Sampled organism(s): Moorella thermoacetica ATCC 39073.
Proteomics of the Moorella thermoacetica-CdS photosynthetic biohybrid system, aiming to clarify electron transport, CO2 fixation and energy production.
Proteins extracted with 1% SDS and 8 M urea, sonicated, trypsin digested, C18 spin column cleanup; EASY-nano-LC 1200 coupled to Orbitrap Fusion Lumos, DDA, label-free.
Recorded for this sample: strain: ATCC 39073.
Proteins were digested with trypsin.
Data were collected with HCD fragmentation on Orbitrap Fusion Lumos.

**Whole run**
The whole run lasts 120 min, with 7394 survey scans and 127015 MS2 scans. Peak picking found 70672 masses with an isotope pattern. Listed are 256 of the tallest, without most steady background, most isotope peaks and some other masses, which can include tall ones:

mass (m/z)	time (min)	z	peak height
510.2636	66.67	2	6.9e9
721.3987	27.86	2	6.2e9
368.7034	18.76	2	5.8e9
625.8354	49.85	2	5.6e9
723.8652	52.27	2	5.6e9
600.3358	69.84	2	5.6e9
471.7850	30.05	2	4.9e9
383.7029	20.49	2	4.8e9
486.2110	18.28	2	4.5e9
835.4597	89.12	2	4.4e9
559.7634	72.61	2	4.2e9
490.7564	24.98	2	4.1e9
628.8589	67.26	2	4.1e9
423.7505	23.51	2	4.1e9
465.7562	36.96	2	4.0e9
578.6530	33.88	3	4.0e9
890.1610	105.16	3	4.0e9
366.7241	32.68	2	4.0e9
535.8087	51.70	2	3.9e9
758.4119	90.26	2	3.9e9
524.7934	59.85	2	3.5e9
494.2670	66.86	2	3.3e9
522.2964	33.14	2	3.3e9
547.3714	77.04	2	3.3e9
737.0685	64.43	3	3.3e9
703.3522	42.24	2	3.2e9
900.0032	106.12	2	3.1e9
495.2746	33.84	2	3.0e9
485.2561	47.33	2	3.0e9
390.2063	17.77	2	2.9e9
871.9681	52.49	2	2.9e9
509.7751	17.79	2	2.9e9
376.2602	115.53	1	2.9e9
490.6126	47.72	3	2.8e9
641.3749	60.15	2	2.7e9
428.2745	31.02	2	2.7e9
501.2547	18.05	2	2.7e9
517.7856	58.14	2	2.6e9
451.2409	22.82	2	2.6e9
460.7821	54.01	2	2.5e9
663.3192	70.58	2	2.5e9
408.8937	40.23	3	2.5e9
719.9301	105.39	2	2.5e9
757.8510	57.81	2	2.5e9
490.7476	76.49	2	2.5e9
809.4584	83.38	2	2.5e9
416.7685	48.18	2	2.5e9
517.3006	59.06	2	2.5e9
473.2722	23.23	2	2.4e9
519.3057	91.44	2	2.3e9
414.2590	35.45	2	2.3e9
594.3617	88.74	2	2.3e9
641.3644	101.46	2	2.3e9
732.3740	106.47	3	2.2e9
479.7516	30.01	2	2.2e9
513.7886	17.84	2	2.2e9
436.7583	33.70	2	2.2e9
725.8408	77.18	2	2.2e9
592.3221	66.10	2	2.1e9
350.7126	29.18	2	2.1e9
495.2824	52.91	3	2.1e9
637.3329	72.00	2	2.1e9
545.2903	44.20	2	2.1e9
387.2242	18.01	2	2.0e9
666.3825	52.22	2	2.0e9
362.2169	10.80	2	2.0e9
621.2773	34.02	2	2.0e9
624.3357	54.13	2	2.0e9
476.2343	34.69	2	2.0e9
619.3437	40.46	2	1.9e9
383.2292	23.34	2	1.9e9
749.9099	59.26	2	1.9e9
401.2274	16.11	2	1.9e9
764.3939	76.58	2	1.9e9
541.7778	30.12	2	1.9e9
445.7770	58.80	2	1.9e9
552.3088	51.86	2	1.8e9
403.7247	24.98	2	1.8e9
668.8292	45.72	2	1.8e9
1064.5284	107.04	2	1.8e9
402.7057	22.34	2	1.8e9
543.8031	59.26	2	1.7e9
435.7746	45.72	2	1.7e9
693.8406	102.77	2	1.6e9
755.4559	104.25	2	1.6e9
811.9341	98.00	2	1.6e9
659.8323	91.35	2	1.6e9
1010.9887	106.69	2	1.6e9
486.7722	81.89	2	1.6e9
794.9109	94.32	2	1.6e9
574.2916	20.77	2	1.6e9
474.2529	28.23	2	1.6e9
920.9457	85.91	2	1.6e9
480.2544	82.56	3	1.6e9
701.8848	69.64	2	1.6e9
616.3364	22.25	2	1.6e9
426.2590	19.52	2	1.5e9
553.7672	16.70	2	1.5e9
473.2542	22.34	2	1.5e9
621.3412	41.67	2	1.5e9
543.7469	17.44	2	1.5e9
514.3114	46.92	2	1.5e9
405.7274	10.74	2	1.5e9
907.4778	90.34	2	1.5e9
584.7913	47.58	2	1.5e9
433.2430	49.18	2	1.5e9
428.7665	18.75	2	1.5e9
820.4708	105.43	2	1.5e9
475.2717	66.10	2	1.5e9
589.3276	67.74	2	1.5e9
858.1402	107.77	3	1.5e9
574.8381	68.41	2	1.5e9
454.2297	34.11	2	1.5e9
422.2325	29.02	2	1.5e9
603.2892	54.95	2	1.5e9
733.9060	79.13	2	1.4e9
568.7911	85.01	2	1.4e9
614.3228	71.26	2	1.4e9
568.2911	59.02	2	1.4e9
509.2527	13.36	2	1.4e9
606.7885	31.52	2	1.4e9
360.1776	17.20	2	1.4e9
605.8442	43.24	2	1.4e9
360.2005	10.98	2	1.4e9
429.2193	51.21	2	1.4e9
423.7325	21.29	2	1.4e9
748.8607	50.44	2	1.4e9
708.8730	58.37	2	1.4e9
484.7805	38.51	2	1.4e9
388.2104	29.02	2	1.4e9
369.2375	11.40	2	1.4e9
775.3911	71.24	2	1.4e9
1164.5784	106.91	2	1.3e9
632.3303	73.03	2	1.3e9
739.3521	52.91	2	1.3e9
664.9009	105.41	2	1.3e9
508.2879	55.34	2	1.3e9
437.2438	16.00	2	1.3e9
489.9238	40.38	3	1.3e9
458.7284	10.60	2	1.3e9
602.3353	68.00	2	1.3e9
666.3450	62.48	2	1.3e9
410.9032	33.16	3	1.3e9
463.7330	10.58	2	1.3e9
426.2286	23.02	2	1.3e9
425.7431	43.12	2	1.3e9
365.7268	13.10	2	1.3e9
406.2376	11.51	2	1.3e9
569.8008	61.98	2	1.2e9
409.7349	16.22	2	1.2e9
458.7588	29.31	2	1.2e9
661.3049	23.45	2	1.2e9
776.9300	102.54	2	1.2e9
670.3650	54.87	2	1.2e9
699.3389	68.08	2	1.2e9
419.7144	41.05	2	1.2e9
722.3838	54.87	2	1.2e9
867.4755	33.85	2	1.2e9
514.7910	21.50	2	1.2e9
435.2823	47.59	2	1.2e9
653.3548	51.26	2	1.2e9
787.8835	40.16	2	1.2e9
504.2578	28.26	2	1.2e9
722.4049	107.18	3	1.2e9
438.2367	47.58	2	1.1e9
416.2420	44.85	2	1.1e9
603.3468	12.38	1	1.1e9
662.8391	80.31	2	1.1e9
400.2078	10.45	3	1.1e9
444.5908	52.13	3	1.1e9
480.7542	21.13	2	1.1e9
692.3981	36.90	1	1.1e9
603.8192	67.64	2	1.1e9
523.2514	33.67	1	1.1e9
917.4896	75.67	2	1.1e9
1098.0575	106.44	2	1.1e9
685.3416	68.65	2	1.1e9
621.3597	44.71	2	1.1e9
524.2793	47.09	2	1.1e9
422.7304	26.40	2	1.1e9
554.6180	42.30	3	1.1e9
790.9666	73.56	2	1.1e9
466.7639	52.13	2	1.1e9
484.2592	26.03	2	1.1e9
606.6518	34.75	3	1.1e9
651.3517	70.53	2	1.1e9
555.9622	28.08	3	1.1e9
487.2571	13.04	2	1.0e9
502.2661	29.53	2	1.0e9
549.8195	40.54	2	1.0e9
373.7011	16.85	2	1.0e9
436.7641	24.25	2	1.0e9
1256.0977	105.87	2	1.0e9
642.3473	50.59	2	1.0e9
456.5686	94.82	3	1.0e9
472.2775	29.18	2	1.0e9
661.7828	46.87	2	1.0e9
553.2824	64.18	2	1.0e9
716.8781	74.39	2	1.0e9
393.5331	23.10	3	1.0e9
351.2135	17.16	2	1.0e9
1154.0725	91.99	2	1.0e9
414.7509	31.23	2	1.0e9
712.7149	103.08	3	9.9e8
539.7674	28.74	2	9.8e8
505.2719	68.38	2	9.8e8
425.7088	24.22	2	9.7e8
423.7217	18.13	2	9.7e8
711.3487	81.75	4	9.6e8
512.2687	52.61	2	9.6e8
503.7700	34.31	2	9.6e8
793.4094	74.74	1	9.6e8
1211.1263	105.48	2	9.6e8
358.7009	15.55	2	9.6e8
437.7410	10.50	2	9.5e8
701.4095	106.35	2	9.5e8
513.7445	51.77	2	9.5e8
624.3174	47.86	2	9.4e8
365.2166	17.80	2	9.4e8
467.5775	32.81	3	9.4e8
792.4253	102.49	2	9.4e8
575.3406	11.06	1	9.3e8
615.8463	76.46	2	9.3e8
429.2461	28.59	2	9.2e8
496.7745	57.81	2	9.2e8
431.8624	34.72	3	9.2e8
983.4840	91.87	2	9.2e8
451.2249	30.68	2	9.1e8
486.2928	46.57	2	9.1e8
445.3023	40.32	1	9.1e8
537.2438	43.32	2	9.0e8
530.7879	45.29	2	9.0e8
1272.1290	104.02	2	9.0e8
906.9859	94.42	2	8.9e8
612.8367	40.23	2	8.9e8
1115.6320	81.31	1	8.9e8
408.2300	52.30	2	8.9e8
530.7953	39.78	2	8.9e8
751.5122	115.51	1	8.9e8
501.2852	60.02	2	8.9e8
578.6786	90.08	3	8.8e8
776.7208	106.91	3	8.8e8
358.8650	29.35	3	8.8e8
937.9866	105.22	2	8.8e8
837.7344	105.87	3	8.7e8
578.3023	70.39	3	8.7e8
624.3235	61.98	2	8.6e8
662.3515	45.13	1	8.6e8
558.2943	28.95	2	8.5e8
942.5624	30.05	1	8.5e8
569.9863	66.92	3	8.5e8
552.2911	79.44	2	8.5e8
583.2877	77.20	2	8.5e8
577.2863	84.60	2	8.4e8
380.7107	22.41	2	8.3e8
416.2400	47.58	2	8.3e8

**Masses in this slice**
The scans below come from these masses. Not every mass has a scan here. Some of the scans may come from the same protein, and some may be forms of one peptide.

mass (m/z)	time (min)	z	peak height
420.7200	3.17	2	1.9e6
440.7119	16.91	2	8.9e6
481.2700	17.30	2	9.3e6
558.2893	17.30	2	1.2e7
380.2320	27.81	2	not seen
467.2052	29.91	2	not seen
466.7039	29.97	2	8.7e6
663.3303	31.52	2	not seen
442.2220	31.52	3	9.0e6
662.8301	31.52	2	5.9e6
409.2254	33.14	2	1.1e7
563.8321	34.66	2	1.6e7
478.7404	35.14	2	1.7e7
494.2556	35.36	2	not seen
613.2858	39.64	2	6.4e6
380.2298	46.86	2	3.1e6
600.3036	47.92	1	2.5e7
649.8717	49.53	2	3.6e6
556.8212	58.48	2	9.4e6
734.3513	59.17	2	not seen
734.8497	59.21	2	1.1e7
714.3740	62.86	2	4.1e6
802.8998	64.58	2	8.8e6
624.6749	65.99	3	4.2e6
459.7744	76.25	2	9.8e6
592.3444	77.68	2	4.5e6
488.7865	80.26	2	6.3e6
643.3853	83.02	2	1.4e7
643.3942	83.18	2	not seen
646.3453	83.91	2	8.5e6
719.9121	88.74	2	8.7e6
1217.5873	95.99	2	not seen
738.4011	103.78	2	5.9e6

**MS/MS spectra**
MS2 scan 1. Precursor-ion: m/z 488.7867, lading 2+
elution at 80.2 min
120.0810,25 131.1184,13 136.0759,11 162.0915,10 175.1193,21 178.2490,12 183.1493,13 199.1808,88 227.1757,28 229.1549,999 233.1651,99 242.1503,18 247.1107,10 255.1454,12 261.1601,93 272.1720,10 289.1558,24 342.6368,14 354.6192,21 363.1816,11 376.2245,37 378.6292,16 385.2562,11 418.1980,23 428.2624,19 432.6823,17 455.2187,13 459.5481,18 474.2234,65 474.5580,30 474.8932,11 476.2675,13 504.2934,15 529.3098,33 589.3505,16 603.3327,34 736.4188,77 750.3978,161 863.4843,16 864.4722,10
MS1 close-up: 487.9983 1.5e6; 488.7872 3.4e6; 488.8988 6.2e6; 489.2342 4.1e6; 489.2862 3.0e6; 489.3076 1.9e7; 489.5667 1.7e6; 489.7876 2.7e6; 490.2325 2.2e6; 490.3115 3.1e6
Candidate sequences:
- IIFSLRPM, 70%
Peaks accounted for: 120.0810 [F immonium], 199.1808 [a2], 227.1757 [b2], 247.1107 [y2], 603.3327 [y5], 750.3978 [y6], 863.4843 [y7]

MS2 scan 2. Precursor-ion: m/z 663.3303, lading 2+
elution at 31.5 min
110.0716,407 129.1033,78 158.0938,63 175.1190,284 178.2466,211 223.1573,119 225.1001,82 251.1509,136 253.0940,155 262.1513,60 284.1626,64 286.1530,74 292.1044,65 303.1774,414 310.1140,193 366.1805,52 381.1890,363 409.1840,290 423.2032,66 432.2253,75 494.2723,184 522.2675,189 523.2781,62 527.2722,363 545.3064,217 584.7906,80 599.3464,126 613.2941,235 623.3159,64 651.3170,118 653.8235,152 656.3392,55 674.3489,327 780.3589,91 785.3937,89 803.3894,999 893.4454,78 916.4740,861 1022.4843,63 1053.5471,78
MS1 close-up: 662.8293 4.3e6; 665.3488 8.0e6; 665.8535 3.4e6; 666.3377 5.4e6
Candidate sequences:
- VGDHLEELEQR with an M+1 precursor, 99%
Peaks accounted for: 110.0716 [H immonium], 129.1033 [a2], 158.0938 [y1-NH3], 175.1190 [y1], 223.1573 [int(HL-CO)], 225.1001 [int(DH-CO)], 251.1509 [int(HL)], 253.0940 [int(DH)], 286.1530 [y2-NH3], 303.1774 [y2], 310.1140 [int(GDH)], 366.1805 [int(DHL)], 381.1890 [a4], 409.1840 [b4], 423.2032 [int(GDHL)], 432.2253 [y3], 494.2723 [a5], 522.2675 [b5], 527.2722 [y8 2+], 545.3064 [y4], 584.7906 [y9 2+], 613.2941 [y10 2+], 623.3159 [a6], 651.3170 [b6], 653.8235 [parent-H2O 2+], 656.3392 [y5-H2O], 674.3489 [y5], 780.3589 [b7], 785.3937 [y6-H2O], 803.3894 [y6], 893.4454 [b8], 916.4740 [y7], 1022.4843 [b9], 1053.5471 [y8]

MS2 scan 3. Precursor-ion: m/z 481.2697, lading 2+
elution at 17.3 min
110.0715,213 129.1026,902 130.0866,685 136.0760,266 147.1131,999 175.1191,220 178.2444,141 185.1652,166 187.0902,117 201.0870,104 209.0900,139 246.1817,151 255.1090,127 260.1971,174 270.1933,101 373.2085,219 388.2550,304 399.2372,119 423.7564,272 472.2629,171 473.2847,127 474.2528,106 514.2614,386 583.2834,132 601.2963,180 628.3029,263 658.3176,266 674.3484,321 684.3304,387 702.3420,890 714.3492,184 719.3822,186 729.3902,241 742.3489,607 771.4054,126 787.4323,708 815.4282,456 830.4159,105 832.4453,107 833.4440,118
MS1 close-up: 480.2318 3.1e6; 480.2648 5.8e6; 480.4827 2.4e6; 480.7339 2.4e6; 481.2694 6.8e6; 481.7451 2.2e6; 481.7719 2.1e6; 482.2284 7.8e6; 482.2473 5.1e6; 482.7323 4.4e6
Candidate sequences:
- DRLESTLK, 99%
Peaks accounted for: 129.1026 [y1-H2O], 130.0866 [y1-NH3], 147.1131 [y1], 255.1090 [b2-NH3], 260.1971 [y2], 270.1933 [int(RL)], 399.2372 [int(RLE)], 423.7564 [y7 2+], 472.2629 [parent-H2O 2+], 514.2614 [b4], 583.2834 [b5-H2O], 601.2963 [b5], 674.3484 [a6], 684.3304 [b6-H2O], 702.3420 [b6], 787.4323 [a7], 815.4282 [b7]

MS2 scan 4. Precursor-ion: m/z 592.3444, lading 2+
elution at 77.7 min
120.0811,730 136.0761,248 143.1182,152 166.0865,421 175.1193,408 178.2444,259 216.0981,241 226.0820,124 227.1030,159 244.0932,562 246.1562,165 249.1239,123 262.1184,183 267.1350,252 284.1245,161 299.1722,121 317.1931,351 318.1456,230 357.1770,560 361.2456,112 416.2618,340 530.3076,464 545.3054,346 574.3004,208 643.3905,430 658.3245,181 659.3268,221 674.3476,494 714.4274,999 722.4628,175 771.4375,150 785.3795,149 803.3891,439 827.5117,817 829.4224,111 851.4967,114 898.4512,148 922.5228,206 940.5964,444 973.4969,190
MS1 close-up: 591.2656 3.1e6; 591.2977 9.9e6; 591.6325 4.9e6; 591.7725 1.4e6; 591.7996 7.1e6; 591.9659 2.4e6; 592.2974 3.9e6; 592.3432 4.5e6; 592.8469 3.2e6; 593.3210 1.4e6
Candidate sequences:
- NELLALGNLAR, 99%
Peaks accounted for: 175.1193 [y1], 216.0981 [a2], 226.0820 [b2-H2O], 244.0932 [b2], 246.1562 [y2], 299.1722 [int(NLA)], 357.1770 [b3], 530.3076 [y5], 643.3905 [y6], 714.4274 [y7], 827.5117 [y8], 940.5964 [y9]

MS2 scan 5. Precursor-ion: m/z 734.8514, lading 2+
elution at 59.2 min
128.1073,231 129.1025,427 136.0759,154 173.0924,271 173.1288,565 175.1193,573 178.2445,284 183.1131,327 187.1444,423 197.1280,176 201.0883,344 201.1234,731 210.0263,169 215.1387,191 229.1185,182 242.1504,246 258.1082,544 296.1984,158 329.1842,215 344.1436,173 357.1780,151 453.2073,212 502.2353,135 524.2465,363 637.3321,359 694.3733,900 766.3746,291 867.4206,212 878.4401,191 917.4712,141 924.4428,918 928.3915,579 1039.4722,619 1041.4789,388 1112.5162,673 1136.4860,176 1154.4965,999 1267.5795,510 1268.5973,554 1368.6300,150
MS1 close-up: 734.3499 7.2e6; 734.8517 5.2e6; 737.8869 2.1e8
Candidate sequences:
- VTLDDGTELAYDR with an M+1 precursor, 99%
Peaks accounted for: 136.0759 [Y immonium], 173.1288 [a2], 175.1193 [y1], 183.1131 [b2-H2O], 187.1444 [int(TL-CO)], 197.1280 [int(TL-H2O)], 201.1234 [b2], 215.1387 [int(TL)], 229.1185 [int(LD)], 296.1984 [b3-H2O], 344.1436 [int(LDD)], 453.2073 [y3], 524.2465 [y4], 637.3321 [y5], 766.3746 [y6], 867.4206 [y7], 924.4428 [y8], 1039.4722 [y9], 1136.4860 [y10-H2O], 1154.4965 [y10], 1267.5795 [y11], 1368.6300 [y12]

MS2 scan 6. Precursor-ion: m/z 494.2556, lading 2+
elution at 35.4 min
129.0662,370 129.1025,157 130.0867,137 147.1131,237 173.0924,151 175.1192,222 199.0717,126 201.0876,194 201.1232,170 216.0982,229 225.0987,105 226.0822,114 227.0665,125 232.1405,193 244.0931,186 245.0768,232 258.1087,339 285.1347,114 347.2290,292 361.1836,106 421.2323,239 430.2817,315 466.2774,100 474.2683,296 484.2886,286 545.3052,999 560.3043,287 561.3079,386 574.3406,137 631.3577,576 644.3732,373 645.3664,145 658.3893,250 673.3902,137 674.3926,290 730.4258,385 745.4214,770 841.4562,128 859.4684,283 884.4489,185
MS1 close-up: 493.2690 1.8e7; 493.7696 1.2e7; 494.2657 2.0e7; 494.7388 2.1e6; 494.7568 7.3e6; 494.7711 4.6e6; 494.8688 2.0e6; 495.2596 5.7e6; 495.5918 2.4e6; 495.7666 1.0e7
Candidate sequences:
- EDVVALEGR, 90%
Peaks accounted for: 175.1192 [y1], 227.0665 [b2-H2O], 232.1405 [y2], 245.0768 [b2], 361.1836 [y3], 474.2683 [y4], 545.3052 [y5], 644.3732 [y6]

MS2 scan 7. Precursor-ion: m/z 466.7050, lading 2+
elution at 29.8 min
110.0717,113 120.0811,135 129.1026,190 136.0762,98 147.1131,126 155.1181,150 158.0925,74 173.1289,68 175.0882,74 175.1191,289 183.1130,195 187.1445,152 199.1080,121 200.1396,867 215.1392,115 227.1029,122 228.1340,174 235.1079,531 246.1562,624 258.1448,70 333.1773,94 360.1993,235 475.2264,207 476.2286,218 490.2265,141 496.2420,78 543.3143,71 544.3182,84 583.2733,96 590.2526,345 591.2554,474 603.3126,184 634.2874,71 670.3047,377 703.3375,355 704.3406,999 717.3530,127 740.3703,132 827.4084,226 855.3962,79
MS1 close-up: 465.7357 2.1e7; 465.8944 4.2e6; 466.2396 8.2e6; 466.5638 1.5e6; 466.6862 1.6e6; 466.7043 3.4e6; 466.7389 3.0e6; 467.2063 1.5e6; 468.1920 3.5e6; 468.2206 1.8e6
Candidate sequences:
- DFSSYGEK, 99%
Peaks accounted for: 120.0811 [F immonium], 129.1026 [y1-H2O], 136.0762 [Y immonium], 147.1131 [y1], 235.1079 [a2], 258.1448 [y2-H2O], 333.1773 [y3], 496.2420 [y4], 583.2733 [y5], 670.3047 [y6]
Looks chimeric with: NLLDDNAR/2 at m/z 465.74, with 175.1191 [y1], 228.1340 [b2], 246.1562 [y2], 360.1993 [y3], 475.2264 [y4], 590.2526 [y5], 703.3375 [y6]

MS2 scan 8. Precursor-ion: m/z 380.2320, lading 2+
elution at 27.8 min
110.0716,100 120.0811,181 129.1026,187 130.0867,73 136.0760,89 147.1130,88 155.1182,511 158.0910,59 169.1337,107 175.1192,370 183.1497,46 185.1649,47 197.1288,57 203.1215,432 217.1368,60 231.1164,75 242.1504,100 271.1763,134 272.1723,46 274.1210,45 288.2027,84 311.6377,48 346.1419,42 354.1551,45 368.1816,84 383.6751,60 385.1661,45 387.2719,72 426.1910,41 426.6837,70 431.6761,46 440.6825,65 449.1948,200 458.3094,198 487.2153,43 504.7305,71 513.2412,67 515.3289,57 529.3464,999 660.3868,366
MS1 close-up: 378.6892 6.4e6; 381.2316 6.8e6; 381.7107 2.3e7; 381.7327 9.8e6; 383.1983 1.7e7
Candidate sequences:
- VMAAVLR, 50%
- VMAAVIR, 50%
Fragments explained for the first candidate: 158.0910 [y1-NH3], 175.1192 [y1], 203.1215 [a2], 231.1164 [b2], 242.1504 [int(AAV)], 271.1763 [y2-NH3], 274.1210 [int(MAA)], 288.2027 [y2], 387.2719 [y3], 458.3094 [y4], 529.3464 [y5], 660.3868 [y6]

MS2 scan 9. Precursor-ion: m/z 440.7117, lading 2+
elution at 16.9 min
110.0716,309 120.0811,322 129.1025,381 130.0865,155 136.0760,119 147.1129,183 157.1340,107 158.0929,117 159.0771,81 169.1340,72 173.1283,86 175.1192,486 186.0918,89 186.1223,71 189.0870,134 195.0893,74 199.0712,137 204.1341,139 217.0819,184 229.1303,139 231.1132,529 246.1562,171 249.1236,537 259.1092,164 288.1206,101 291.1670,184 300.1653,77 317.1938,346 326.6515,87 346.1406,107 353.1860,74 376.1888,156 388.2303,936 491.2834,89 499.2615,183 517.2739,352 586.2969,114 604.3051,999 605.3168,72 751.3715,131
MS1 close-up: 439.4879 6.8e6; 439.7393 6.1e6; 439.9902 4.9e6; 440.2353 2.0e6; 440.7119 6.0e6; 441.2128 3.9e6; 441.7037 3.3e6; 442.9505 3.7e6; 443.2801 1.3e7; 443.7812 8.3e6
Candidate sequences:
- EFSEAAAR, 99%
Peaks accounted for: 120.0811 [F immonium], 158.0929 [y1-NH3], 175.1192 [y1], 189.0870 [int(SE-CO)], 199.0712 [int(SE-H2O)], 217.0819 [int(SE)], 229.1303 [y2-NH3], 246.1562 [y2], 249.1236 [a2], 259.1092 [b2-H2O], 288.1206 [int(SEA)], 300.1653 [y3-NH3], 317.1938 [y3], 346.1406 [b3-H2O], 376.1888 [y7 2+], 388.2303 [y4], 499.2615 [y5-H2O], 517.2739 [y5], 586.2969 [y6-H2O], 604.3051 [y6], 751.3715 [y7]

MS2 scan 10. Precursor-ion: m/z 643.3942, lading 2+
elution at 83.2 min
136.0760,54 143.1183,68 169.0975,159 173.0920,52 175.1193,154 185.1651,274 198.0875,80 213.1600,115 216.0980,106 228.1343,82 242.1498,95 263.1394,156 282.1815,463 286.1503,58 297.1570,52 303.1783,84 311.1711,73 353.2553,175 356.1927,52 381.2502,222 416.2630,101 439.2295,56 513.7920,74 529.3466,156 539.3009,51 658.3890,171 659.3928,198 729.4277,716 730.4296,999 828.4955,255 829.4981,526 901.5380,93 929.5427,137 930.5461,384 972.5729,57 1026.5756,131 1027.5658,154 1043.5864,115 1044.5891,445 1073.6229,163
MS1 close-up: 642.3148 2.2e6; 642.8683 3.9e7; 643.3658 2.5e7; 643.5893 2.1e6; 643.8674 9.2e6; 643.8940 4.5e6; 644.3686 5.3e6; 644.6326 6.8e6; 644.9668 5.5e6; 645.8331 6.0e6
Candidate sequences:
- VITAATLEQIVK, 90%
Peaks accounted for: 185.1651 [a2], 213.1600 [b2], 901.5380 [y8], 972.5729 [y9], 1073.6229 [y10]
Looks chimeric with: AGINTVAELLQR/2 at m/z 642.87, with 175.1193 [y1], 242.1498 [b3], 303.1783 [y2], 356.1927 [b4], 416.2630 [y3], 529.3466 [y4], 658.3890 [y5], 729.4277 [y6], 828.4955 [y7], 929.5427 [y8], 1043.5864 [y9]

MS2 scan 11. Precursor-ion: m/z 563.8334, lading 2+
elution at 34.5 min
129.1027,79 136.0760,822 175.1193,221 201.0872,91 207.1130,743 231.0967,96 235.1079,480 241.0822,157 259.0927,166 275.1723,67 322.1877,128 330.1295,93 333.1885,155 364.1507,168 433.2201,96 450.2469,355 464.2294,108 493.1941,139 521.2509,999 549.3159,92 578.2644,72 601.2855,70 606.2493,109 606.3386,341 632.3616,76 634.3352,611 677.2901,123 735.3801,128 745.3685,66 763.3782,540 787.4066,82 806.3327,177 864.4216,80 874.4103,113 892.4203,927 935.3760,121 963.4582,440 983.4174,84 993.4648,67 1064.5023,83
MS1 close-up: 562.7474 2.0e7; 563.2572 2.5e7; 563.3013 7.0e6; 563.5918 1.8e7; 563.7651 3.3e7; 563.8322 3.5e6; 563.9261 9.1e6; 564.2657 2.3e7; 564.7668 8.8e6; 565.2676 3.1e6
Candidate sequences:
- LLIATGASPQR, 45%
Peaks accounted for: 175.1193 [y1], 787.4066 [y8]
Looks chimeric with: YAEEIGMGTR/2 at m/z 563.77, with 235.1079 [b2], 333.1885 [y3], 364.1507 [b3], 464.2294 [y4], 493.1941 [b4], 521.2509 [y5], 634.3352 [y6], 763.3782 [y7], 892.4203 [y8], 963.4582 [y9]

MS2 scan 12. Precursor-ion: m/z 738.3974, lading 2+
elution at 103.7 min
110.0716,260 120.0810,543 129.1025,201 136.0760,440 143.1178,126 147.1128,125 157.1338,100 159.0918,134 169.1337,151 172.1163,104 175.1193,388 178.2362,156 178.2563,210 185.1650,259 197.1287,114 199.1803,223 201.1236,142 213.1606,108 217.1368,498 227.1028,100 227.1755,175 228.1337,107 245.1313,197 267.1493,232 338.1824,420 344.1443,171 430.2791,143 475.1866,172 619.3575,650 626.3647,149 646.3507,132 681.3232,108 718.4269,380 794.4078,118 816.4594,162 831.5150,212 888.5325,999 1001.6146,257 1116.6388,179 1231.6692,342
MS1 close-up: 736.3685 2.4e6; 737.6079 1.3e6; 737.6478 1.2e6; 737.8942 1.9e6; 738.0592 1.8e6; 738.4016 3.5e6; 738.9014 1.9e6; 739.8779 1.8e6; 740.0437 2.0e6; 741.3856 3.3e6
Candidate sequences:
- MLDDLGLVPALYR, 99%
Peaks accounted for: 136.0760 [Y immonium], 169.1337 [int(VP-CO)], 175.1193 [y1], 185.1650 [int(LV-CO)], 197.1287 [int(VP)], 213.1606 [int(LV)], 217.1368 [a2], 245.1313 [b2], 338.1824 [y2], 344.1443 [int(LDD)], 475.1866 [b4], 619.3575 [y5], 718.4269 [y6], 831.5150 [y7], 888.5325 [y8], 1001.6146 [y9], 1116.6388 [y10], 1231.6692 [y11]

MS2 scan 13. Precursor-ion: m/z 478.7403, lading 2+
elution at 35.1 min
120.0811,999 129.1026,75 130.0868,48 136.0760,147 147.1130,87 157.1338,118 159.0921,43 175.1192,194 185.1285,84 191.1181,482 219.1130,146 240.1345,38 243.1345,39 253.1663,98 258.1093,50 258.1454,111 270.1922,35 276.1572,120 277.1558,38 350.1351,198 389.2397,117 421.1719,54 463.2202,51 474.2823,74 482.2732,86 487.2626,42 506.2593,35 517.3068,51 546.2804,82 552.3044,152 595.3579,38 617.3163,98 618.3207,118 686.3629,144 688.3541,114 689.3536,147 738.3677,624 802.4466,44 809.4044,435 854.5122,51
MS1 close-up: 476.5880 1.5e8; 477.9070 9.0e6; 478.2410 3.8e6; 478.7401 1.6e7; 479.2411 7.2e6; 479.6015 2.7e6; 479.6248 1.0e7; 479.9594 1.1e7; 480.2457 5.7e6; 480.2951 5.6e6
Candidate sequences:
- FAGEYLEK, 99%
Peaks accounted for: 120.0811 [F immonium], 129.1026 [y1-H2O], 130.0868 [y1-NH3], 136.0760 [Y immonium], 147.1130 [y1], 191.1181 [a2], 219.1130 [b2], 243.1345 [int(LE)], 258.1093 [int(AGE)], 258.1454 [y2-H2O], 276.1572 [y2], 277.1558 [int(YL)], 350.1351 [int(GEY)], 389.2397 [y3], 421.1719 [int(AGEY)], 463.2202 [int(GEYL)], 552.3044 [y4], 738.3677 [y6], 809.4044 [y7]

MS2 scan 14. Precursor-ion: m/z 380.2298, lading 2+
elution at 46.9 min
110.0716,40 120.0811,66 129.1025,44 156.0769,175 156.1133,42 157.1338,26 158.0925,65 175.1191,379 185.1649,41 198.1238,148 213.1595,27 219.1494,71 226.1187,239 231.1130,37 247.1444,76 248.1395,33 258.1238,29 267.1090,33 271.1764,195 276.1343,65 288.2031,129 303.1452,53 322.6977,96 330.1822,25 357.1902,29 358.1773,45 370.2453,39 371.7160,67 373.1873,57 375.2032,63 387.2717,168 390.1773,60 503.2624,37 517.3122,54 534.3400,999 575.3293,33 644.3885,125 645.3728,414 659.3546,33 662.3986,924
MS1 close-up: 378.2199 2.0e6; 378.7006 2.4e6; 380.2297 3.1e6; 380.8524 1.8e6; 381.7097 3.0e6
Candidate sequences:
- VMAAVLR, 45%
- VMAAVIR, 45%
Fragments explained for the first candidate: 158.0925 [y1-NH3], 175.1191 [y1], 231.1130 [b2], 271.1764 [y2-NH3], 288.2031 [y2], 370.2453 [y3-NH3], 371.7160 [parent-NH3 2+], 373.1873 [b4], 387.2717 [y3]

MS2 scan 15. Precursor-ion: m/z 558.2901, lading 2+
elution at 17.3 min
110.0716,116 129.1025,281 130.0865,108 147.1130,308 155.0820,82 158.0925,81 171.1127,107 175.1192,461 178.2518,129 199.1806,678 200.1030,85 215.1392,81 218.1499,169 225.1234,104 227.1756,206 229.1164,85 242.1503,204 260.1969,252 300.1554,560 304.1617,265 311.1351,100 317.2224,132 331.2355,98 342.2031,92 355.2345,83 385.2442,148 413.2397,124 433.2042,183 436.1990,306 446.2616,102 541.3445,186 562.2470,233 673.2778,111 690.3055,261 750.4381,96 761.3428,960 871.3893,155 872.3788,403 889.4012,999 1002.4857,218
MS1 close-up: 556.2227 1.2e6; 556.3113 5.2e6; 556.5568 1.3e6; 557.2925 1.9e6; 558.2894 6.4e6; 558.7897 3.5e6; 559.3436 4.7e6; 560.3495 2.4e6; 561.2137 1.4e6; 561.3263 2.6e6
Candidate sequences:
- ILQAQEEER, 99%
Peaks accounted for: 158.0925 [y1-NH3], 175.1192 [y1], 199.1806 [a2], 200.1030 [int(QA)], 227.1756 [b2], 242.1503 [int(LQ)], 304.1617 [y2], 355.2345 [b3], 433.2042 [y3], 436.1990 [y7-H2O 2+], 562.2470 [y4], 673.2778 [y5-NH3], 690.3055 [y5], 761.3428 [y6], 871.3893 [y7-H2O], 872.3788 [y7-NH3], 889.4012 [y7], 1002.4857 [y8]

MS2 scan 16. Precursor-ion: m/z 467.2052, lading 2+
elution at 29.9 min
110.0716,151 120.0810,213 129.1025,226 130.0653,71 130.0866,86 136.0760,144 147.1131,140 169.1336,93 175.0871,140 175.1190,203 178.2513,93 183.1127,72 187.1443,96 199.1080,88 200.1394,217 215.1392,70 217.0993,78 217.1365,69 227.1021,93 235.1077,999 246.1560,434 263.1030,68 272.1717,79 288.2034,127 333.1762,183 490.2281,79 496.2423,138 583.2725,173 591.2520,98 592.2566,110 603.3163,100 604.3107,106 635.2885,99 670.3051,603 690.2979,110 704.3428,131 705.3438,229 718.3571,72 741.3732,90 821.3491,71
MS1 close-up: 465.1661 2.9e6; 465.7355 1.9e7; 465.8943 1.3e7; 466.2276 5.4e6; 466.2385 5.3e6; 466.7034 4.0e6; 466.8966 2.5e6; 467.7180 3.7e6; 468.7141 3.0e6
Candidate sequences:
- DFSSYGEK with an M+1 precursor, 99%
Peaks accounted for: 120.0810 [F immonium], 129.1025 [y1-H2O], 130.0866 [y1-NH3], 136.0760 [Y immonium], 147.1131 [y1], 235.1077 [a2], 263.1030 [b2], 333.1762 [y3], 496.2423 [y4], 583.2725 [y5], 670.3051 [y6]

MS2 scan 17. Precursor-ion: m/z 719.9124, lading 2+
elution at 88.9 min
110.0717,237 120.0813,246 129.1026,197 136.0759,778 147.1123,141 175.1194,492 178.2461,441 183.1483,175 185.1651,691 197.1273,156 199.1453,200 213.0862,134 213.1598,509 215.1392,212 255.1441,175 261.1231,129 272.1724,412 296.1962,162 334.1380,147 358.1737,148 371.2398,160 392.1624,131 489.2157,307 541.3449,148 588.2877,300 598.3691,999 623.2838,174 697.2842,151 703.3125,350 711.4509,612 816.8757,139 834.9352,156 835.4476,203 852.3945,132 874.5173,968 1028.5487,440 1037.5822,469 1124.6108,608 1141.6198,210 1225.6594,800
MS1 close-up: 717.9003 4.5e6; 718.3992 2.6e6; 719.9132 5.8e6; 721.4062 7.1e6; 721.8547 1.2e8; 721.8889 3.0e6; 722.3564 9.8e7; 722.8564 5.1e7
Candidate sequences:
- VLTSYYLGGLVPR with an M+1 precursor, 99%
Peaks accounted for: 136.0759 [Y immonium], 175.1194 [y1], 185.1651 [a2], 197.1273 [int(VP)], 213.1598 [b2], 215.1392 [int(LT)], 255.1441 [y2-NH3], 272.1724 [y2], 296.1962 [b3-H2O], 371.2398 [y3], 541.3449 [y5], 598.3691 [y6], 711.4509 [y7], 874.5173 [y8], 1037.5822 [y9], 1124.6108 [y10], 1225.6594 [y11]

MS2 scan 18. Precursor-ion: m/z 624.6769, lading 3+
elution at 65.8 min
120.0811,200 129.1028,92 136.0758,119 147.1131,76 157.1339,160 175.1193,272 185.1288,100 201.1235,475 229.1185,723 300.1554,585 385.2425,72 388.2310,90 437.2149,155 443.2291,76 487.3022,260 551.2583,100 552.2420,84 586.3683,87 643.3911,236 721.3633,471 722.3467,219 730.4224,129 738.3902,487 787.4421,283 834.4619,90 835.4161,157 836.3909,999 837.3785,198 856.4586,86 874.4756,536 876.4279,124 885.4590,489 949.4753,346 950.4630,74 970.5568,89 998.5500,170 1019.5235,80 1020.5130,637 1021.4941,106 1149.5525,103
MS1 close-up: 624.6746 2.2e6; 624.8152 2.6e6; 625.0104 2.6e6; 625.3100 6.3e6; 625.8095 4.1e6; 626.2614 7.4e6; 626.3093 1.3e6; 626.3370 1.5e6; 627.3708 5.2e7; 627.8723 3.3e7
Candidate sequences:
- GVRPNVDFLSGSGVVVNR, 99%
Peaks accounted for: 120.0811 [F immonium], 129.1028 [a2], 175.1193 [y1], 201.1235 [int(LS)], 388.2310 [y3], 443.2291 [b8 2+], 487.3022 [y4], 586.3683 [y5], 643.3911 [y6], 721.3633 [b7-NH3], 730.4224 [y7], 738.3902 [b7], 787.4421 [y8], 856.4586 [y9-H2O], 874.4756 [y9], 885.4590 [b8], 998.5500 [b9]

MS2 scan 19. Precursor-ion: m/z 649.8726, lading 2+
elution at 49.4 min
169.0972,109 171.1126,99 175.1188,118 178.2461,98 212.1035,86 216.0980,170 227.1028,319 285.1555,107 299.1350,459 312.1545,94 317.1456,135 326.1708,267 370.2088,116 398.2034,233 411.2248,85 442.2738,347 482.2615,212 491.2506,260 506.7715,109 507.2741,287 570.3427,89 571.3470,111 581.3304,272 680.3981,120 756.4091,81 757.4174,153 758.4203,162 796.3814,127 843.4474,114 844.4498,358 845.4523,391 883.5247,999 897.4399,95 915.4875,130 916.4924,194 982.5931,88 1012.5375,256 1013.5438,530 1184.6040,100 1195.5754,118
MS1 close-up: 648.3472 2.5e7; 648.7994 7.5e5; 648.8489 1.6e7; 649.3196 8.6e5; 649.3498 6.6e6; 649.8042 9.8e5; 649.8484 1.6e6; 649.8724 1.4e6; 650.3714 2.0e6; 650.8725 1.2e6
Candidate sequences:
- SGATVPVDVAVVGK, 60%
Peaks accounted for: 216.0980 [b3], 299.1350 [b4-H2O], 312.1545 [int(PVD)], 317.1456 [b4], 398.2034 [b5-H2O], 411.2248 [int(VPVD)], 482.2615 [int(PVDVA)], 581.3304 [int(PVDVAV)], 883.5247 [y9], 982.5931 [y10]

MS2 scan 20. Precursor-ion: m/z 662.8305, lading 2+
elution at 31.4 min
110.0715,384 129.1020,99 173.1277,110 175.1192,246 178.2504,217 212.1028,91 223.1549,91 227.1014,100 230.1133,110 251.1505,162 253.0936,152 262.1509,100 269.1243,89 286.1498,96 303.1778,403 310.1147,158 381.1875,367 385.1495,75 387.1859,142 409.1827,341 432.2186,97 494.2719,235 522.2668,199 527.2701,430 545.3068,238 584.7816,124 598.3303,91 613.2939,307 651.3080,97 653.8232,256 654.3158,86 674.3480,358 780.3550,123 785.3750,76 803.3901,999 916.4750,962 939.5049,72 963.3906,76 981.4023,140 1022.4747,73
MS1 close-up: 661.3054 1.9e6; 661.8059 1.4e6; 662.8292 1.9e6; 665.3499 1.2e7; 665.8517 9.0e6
Candidate sequences:
- VGDHLEELEQR, 99%
Peaks accounted for: 110.0715 [H immonium], 129.1020 [a2], 175.1192 [y1], 223.1549 [int(HL-CO)], 251.1505 [int(HL)], 253.0936 [int(DH)], 286.1498 [y2-NH3], 303.1778 [y2], 310.1147 [int(GDH)], 381.1875 [a4], 409.1827 [b4], 432.2186 [y3], 494.2719 [a5], 522.2668 [b5], 527.2701 [y8 2+], 545.3068 [y4], 584.7816 [y9 2+], 613.2939 [y10 2+], 651.3080 [b6], 653.8232 [parent-H2O 2+], 654.3158 [parent-NH3 2+], 674.3480 [y5], 780.3550 [b7], 785.3750 [y6-H2O], 803.3901 [y6], 916.4750 [y7], 1022.4747 [b9]

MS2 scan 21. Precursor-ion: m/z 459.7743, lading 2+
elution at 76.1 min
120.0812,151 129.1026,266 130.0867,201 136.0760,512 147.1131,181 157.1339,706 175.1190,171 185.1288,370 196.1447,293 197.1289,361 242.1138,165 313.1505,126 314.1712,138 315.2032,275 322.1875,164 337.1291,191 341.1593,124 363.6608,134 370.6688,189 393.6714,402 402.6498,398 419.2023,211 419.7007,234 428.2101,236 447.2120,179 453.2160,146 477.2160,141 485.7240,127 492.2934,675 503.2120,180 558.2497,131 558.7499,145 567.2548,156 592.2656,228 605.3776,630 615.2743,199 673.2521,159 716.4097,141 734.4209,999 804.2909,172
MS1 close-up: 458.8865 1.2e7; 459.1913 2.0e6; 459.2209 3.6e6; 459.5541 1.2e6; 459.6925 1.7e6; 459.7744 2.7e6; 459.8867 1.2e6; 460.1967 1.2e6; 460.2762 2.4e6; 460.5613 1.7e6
Candidate sequences:
- ALEIGIFR, 99%
Peaks accounted for: 120.0812 [F immonium], 157.1339 [a2], 175.1190 [y1], 185.1288 [b2], 314.1712 [b3], 322.1875 [y2], 492.2934 [y4], 605.3776 [y5], 716.4097 [y6-H2O], 734.4209 [y6]

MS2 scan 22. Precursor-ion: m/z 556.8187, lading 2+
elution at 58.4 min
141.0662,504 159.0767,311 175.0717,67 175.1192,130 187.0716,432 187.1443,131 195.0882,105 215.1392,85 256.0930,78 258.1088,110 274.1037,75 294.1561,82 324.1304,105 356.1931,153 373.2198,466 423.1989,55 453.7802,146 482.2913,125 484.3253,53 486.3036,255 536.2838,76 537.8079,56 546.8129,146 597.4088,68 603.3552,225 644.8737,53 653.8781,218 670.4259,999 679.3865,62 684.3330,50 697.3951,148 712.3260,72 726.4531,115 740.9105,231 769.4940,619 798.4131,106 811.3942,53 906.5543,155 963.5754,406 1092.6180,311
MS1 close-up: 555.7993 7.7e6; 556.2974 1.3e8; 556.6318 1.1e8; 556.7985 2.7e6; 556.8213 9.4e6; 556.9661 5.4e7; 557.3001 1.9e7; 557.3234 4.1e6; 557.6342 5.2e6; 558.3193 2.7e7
Candidate sequences:
- GTEVEIVIPR, 99%
Peaks accounted for: 141.0662 [b2-H2O], 159.0767 [b2], 175.1192 [y1], 484.3253 [y4], 597.4088 [y5], 726.4531 [y6]
Looks chimeric with: ADSSTLEGHVLALPTR/3 at m/z 556.30, with 187.0716 [b2], 274.1037 [b3], 373.2198 [y3], 486.3036 [y4], 670.4259 [y6], 769.4940 [y7], 906.5543 [y8], 963.5754 [y9], 1092.6180 [y10]

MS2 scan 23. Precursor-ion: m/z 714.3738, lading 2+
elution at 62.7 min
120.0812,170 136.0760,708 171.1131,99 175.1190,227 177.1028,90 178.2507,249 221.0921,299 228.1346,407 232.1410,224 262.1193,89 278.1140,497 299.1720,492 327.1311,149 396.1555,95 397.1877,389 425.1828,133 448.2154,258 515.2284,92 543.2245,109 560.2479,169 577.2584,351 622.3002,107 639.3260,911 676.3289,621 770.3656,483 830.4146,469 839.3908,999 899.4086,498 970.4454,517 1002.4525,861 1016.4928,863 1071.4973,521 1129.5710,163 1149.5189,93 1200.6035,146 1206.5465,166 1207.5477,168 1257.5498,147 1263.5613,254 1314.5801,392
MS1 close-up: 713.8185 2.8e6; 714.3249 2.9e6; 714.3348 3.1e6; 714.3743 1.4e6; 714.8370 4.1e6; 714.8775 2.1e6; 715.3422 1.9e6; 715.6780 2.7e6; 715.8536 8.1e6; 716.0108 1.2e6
Candidate sequences:
- LNAIWGNAVEQGR, 99%
Peaks accounted for: 175.1190 [y1], 228.1346 [b2], 232.1410 [y2], 299.1720 [b3], 830.4146 [y8], 1016.4928 [y9], 1129.5710 [y10], 1200.6035 [y11]
Looks chimeric with: YGGFYYVESEGR/2 at m/z 713.82, with 221.0921 [b2], 278.1140 [b3], 425.1828 [b4], 448.2154 [y4], 577.2584 [y5], 676.3289 [y6], 839.3908 [y7], 1002.4525 [y8], 1149.5189 [y9], 1206.5465 [y10], 1263.5613 [y11]

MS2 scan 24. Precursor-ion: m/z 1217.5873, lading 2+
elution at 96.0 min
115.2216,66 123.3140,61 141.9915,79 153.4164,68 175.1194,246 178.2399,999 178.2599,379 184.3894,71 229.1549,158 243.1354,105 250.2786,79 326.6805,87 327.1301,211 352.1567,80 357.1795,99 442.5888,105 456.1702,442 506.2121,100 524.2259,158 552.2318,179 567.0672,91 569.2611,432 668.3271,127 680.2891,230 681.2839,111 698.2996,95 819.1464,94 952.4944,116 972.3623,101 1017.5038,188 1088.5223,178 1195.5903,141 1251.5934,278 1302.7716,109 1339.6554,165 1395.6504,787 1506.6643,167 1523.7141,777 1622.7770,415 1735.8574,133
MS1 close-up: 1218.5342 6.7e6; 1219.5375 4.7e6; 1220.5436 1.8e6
Candidate sequences: no peptide assigned

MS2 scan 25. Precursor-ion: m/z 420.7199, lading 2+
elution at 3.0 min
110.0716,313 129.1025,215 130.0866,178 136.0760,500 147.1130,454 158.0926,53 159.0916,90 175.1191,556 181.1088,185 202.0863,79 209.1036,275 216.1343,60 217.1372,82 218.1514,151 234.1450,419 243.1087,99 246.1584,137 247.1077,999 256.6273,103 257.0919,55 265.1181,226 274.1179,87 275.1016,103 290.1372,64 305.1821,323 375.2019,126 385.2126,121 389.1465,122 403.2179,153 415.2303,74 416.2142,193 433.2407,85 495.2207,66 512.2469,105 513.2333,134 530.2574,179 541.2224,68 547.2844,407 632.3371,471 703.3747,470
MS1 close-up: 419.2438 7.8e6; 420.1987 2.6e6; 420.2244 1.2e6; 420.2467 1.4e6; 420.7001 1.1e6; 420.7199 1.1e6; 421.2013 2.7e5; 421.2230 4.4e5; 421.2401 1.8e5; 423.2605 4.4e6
Candidate sequences:
- HAGVTEAR, 99%
Peaks accounted for: 110.0716 [H immonium], 158.0926 [y1-NH3], 175.1191 [y1], 181.1088 [a2], 209.1036 [b2], 246.1584 [y2], 375.2019 [y3], 632.3371 [y6], 703.3747 [y7]

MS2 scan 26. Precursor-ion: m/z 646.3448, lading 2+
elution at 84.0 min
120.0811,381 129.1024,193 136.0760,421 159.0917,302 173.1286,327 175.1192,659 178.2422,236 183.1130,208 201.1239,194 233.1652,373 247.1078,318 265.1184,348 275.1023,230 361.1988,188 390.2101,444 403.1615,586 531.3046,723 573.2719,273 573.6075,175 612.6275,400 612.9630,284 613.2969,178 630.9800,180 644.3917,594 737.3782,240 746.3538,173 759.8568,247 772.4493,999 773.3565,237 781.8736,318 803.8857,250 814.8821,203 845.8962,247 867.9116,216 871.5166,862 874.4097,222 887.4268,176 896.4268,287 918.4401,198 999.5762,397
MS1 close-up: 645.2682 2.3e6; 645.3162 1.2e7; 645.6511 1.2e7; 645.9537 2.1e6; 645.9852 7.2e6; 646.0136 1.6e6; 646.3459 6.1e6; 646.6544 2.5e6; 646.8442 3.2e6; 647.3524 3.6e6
Candidate sequences:
- EYQVQLGLWR, 99%
Peaks accounted for: 136.0760 [Y immonium], 159.0917 [W immonium], 175.1192 [y1], 265.1184 [a2], 275.1023 [b2-H2O], 361.1988 [y2], 403.1615 [b3-H2O], 531.3046 [y4], 644.3917 [y5], 772.4493 [y6], 871.5166 [y7], 999.5762 [y8]

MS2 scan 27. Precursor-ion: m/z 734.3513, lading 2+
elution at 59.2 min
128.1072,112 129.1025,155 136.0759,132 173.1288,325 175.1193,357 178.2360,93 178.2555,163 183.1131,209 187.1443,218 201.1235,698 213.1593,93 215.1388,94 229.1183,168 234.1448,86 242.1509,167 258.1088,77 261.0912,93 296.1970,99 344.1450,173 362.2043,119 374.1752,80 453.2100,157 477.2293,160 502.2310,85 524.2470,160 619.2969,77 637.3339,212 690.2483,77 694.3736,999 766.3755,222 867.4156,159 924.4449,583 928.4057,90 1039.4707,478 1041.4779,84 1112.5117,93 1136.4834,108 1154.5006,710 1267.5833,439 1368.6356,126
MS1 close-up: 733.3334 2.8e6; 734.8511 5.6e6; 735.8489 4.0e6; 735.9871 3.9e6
Candidate sequences:
- VTLDDGTELAYDR, 99%
Peaks accounted for: 136.0759 [Y immonium], 173.1288 [a2], 175.1193 [y1], 183.1131 [b2-H2O], 187.1443 [int(TL-CO)], 201.1235 [b2], 215.1388 [int(TL)], 229.1183 [int(LD)], 296.1970 [b3-H2O], 344.1450 [int(LDD)], 453.2100 [y3], 524.2470 [y4], 637.3339 [y5], 766.3755 [y6], 867.4156 [y7], 924.4449 [y8], 1039.4707 [y9], 1136.4834 [y10-H2O], 1154.5006 [y10], 1267.5833 [y11], 1368.6356 [y12]

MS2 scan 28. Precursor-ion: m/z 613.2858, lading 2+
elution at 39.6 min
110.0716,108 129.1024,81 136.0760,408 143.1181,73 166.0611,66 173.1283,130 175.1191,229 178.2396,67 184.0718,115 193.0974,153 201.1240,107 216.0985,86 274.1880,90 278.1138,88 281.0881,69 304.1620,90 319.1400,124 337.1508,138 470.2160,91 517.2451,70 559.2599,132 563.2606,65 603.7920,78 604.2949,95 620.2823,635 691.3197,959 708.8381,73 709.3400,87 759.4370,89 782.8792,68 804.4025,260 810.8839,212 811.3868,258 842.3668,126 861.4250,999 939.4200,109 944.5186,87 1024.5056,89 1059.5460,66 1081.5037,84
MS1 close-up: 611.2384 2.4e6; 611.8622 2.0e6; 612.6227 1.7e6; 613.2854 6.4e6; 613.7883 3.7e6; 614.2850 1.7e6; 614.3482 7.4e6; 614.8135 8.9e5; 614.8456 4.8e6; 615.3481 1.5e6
Candidate sequences:
- GSGYGLAGMQER, 99%
Peaks accounted for: 136.0760 [Y immonium], 175.1191 [y1], 184.0718 [b3-H2O], 278.1138 [int(GYG)], 304.1620 [y2], 517.2451 [b6-H2O], 563.2606 [y4], 620.2823 [y5], 691.3197 [y6], 804.4025 [y7], 861.4250 [y8], 1081.5037 [y10]

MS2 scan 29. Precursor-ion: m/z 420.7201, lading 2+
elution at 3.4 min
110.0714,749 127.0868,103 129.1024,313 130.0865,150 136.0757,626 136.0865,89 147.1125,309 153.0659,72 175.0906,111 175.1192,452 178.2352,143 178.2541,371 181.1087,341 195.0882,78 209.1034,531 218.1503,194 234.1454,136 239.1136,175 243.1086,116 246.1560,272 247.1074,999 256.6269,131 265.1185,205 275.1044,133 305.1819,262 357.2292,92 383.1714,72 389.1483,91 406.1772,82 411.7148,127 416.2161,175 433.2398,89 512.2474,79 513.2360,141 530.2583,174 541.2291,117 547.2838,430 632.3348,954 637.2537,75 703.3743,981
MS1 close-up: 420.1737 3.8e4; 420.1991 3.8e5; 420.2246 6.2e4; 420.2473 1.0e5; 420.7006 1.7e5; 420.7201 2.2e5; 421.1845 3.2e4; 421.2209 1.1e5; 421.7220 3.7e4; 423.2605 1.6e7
The same precursor as scan 25 and at about the same time. Shared peaks include scan 25's b2, y1, y2, y6 and y7.
Candidate sequences:
- HAGVTEAR, 90%
Peaks accounted for: 110.0714 [H immonium], 175.1192 [y1], 181.1087 [a2], 209.1034 [b2], 246.1560 [y2], 411.7148 [parent-H2O 2+], 632.3348 [y6], 703.3743 [y7]

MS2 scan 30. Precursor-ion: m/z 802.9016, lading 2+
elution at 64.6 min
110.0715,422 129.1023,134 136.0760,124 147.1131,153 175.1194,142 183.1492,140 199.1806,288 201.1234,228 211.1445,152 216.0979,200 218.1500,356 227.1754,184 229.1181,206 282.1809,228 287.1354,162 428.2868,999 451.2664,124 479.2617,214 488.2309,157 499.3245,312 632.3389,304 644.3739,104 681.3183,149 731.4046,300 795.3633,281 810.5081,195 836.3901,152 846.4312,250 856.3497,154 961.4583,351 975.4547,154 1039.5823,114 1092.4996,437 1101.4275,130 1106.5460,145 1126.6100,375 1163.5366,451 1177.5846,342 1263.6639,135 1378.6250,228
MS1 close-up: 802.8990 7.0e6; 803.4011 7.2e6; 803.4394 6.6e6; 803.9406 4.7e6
Candidate sequences:
- LLSQAMDDSGAELVR, 99%
Peaks accounted for: 175.1194 [y1], 199.1806 [a2], 216.0979 [int(SGA)], 227.1754 [b2], 287.1354 [int(SQA)], 644.3739 [y6], 731.4046 [y7], 846.4312 [y8], 961.4583 [y9], 1092.4996 [y10], 1163.5366 [y11], 1378.6250 [y13]

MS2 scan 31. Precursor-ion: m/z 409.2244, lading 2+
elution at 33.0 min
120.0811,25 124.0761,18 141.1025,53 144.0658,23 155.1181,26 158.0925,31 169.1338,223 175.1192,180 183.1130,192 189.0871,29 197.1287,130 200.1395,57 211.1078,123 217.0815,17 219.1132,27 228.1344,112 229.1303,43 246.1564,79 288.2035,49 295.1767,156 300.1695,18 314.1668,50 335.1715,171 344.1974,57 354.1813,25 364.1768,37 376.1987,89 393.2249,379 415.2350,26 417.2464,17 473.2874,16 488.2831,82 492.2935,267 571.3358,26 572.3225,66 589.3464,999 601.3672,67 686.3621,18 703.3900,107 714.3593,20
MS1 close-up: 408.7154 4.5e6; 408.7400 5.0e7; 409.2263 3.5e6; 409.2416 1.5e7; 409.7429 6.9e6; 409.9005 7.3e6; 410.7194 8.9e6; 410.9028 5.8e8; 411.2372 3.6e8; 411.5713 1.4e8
Candidate sequences:
- DTLAEIR, 85%
Peaks accounted for: 158.0925 [y1-NH3], 175.1192 [y1], 189.0871 [a2], 217.0815 [b2], 288.2035 [y2], 417.2464 [y3], 488.2831 [y4], 601.3672 [y5]

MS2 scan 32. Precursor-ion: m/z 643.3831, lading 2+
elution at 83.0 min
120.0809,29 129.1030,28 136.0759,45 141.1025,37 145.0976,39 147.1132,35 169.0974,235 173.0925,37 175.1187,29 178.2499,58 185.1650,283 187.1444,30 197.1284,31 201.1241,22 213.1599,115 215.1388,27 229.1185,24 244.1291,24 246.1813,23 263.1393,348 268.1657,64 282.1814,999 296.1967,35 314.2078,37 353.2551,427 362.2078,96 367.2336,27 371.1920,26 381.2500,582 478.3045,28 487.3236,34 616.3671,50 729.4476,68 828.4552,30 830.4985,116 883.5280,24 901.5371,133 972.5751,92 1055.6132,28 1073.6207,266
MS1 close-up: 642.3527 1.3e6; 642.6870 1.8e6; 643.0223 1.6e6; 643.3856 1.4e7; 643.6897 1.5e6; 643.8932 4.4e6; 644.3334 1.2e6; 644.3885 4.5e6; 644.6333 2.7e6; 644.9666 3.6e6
Same precursor as scan 10 and at about the same time. Shared peaks include that scan's b2, y8, y9 and y10.
Candidate sequences:
- VITAATLEQIVK, 90%
Peaks accounted for: 129.1030 [y1-H2O], 147.1132 [y1], 185.1650 [a2], 213.1599 [b2], 244.1291 [int(TAA)], 246.1813 [y2], 296.1967 [b3-H2O], 314.2078 [b3], 367.2336 [b4-H2O], 371.1920 [int(LEQ)], 487.3236 [y4], 616.3671 [y5], 729.4476 [y6], 830.4985 [y7], 883.5280 [y8-H2O], 901.5371 [y8], 972.5751 [y9], 1055.6132 [y10-H2O], 1073.6207 [y10]

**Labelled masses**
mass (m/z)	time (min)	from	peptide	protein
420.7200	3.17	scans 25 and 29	HAGVTEAR	Oxygen sensor histidine kinase NreB (Q2RJV0)
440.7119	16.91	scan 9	EFSEAAAR	Oxygen sensor histidine kinase NreB (Q2RJV0)
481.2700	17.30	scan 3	DRLESTLK	Oxygen sensor histidine kinase NreB (Q2RJV0)
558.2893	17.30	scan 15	ILQAQEEER	Oxygen sensor histidine kinase NreB (Q2RJV0)
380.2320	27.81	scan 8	VMAAVLR (I or L uncertain)	FAD-dependent pyridine nucleotide-disulfide oxidoreductase (Q2RKJ7)
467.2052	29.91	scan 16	DFSSYGEK with an M+1 precursor	Oxygen sensor histidine kinase NreB (Q2RJV0)
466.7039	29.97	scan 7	DFSSYGEK	Oxygen sensor histidine kinase NreB (Q2RJV0)
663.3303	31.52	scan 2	VGDHLEELEQR with an M+1 precursor	Oxygen sensor histidine kinase NreB (Q2RJV0)
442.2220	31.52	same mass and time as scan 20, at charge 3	VGDHLEELEQR	Oxygen sensor histidine kinase NreB (Q2RJV0)
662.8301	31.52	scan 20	VGDHLEELEQR	Oxygen sensor histidine kinase NreB (Q2RJV0)
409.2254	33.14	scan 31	DTLAEIR	Oxygen sensor histidine kinase NreB (Q2RJV0)
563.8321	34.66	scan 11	LLIATGASPQR (only a guess)	FAD-dependent pyridine nucleotide-disulfide oxidoreductase (Q2RKJ7), if the peptide is right
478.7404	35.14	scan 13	FAGEYLEK	Oxygen sensor histidine kinase NreB (Q2RJV0)
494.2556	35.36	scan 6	EDVVALEGR	FAD-dependent pyridine nucleotide-disulfide oxidoreductase (Q2RKJ7)
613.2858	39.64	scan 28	GSGYGLAGMQER	Oxygen sensor histidine kinase NreB (Q2RJV0)
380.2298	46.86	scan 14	VMAAVLR (I or L uncertain)	FAD-dependent pyridine nucleotide-disulfide oxidoreductase (Q2RKJ7)
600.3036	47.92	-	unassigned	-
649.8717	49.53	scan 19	SGATVPVDVAVVGK (uncertain)	FAD-dependent pyridine nucleotide-disulfide oxidoreductase (Q2RKJ7), if the peptide is right
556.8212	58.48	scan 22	GTEVEIVIPR	Oxygen sensor histidine kinase NreB (Q2RJV0)
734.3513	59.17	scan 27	VTLDDGTELAYDR	FAD-dependent pyridine nucleotide-disulfide oxidoreductase (Q2RKJ7)
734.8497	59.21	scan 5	VTLDDGTELAYDR with an M+1 precursor	FAD-dependent pyridine nucleotide-disulfide oxidoreductase (Q2RKJ7)
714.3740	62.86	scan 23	LNAIWGNAVEQGR	FAD-dependent pyridine nucleotide-disulfide oxidoreductase (Q2RKJ7)
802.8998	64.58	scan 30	LLSQAMDDSGAELVR	FAD-dependent pyridine nucleotide-disulfide oxidoreductase (Q2RKJ7)
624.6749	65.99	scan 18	GVRPNVDFLSGSGVVVNR	FAD-dependent pyridine nucleotide-disulfide oxidoreductase (Q2RKJ7)
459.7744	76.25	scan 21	ALEIGIFR	Oxygen sensor histidine kinase NreB (Q2RJV0)
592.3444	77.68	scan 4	NELLALGNLAR	Oxygen sensor histidine kinase NreB (Q2RJV0)
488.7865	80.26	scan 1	IIFSLRPM (uncertain)	Oxygen sensor histidine kinase NreB (Q2RJV0), if the peptide is right
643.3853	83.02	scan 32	VITAATLEQIVK	Oxygen sensor histidine kinase NreB (Q2RJV0)
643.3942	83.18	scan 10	VITAATLEQIVK	Oxygen sensor histidine kinase NreB (Q2RJV0)
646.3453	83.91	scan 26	EYQVQLGLWR	Oxygen sensor histidine kinase NreB (Q2RJV0)
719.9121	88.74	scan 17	VLTSYYLGGLVPR with an M+1 precursor	FAD-dependent pyridine nucleotide-disulfide oxidoreductase (Q2RKJ7)
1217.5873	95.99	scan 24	unassigned	-
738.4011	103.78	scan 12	MLDDLGLVPALYR	Oxygen sensor histidine kinase NreB (Q2RJV0)

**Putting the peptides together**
- Scans 2, 3, 4, 7, 9, 10, 12, 13, 15, 16, 20, 21, 22, 25, 26, 28, 29, 31 and 32: 15 peptides of Oxygen sensor histidine kinase NreB (Moth_0974, Q2RJV0). These scans cover residues 5-16, 53-60, 81-88, 99-108, 119-126, 156-166, 173-181, 219-236, 246-266, 285-292, 304-311, 339-350 and 367-376 of its 384 residues. Scan 1 may belong here too.
- Scans 5, 6, 8, 14, 17, 18, 23, 27 and 30: 7 peptides of FAD-dependent pyridine nucleotide-disulfide oxidoreductase (Moth_0724, Q2RKJ7). These scans cover residues 42-54, 88-100, 176-190, 204-212, 215-221, 236-253 and 287-299 of its 407 residues. Scans 11 and 19 may belong here too.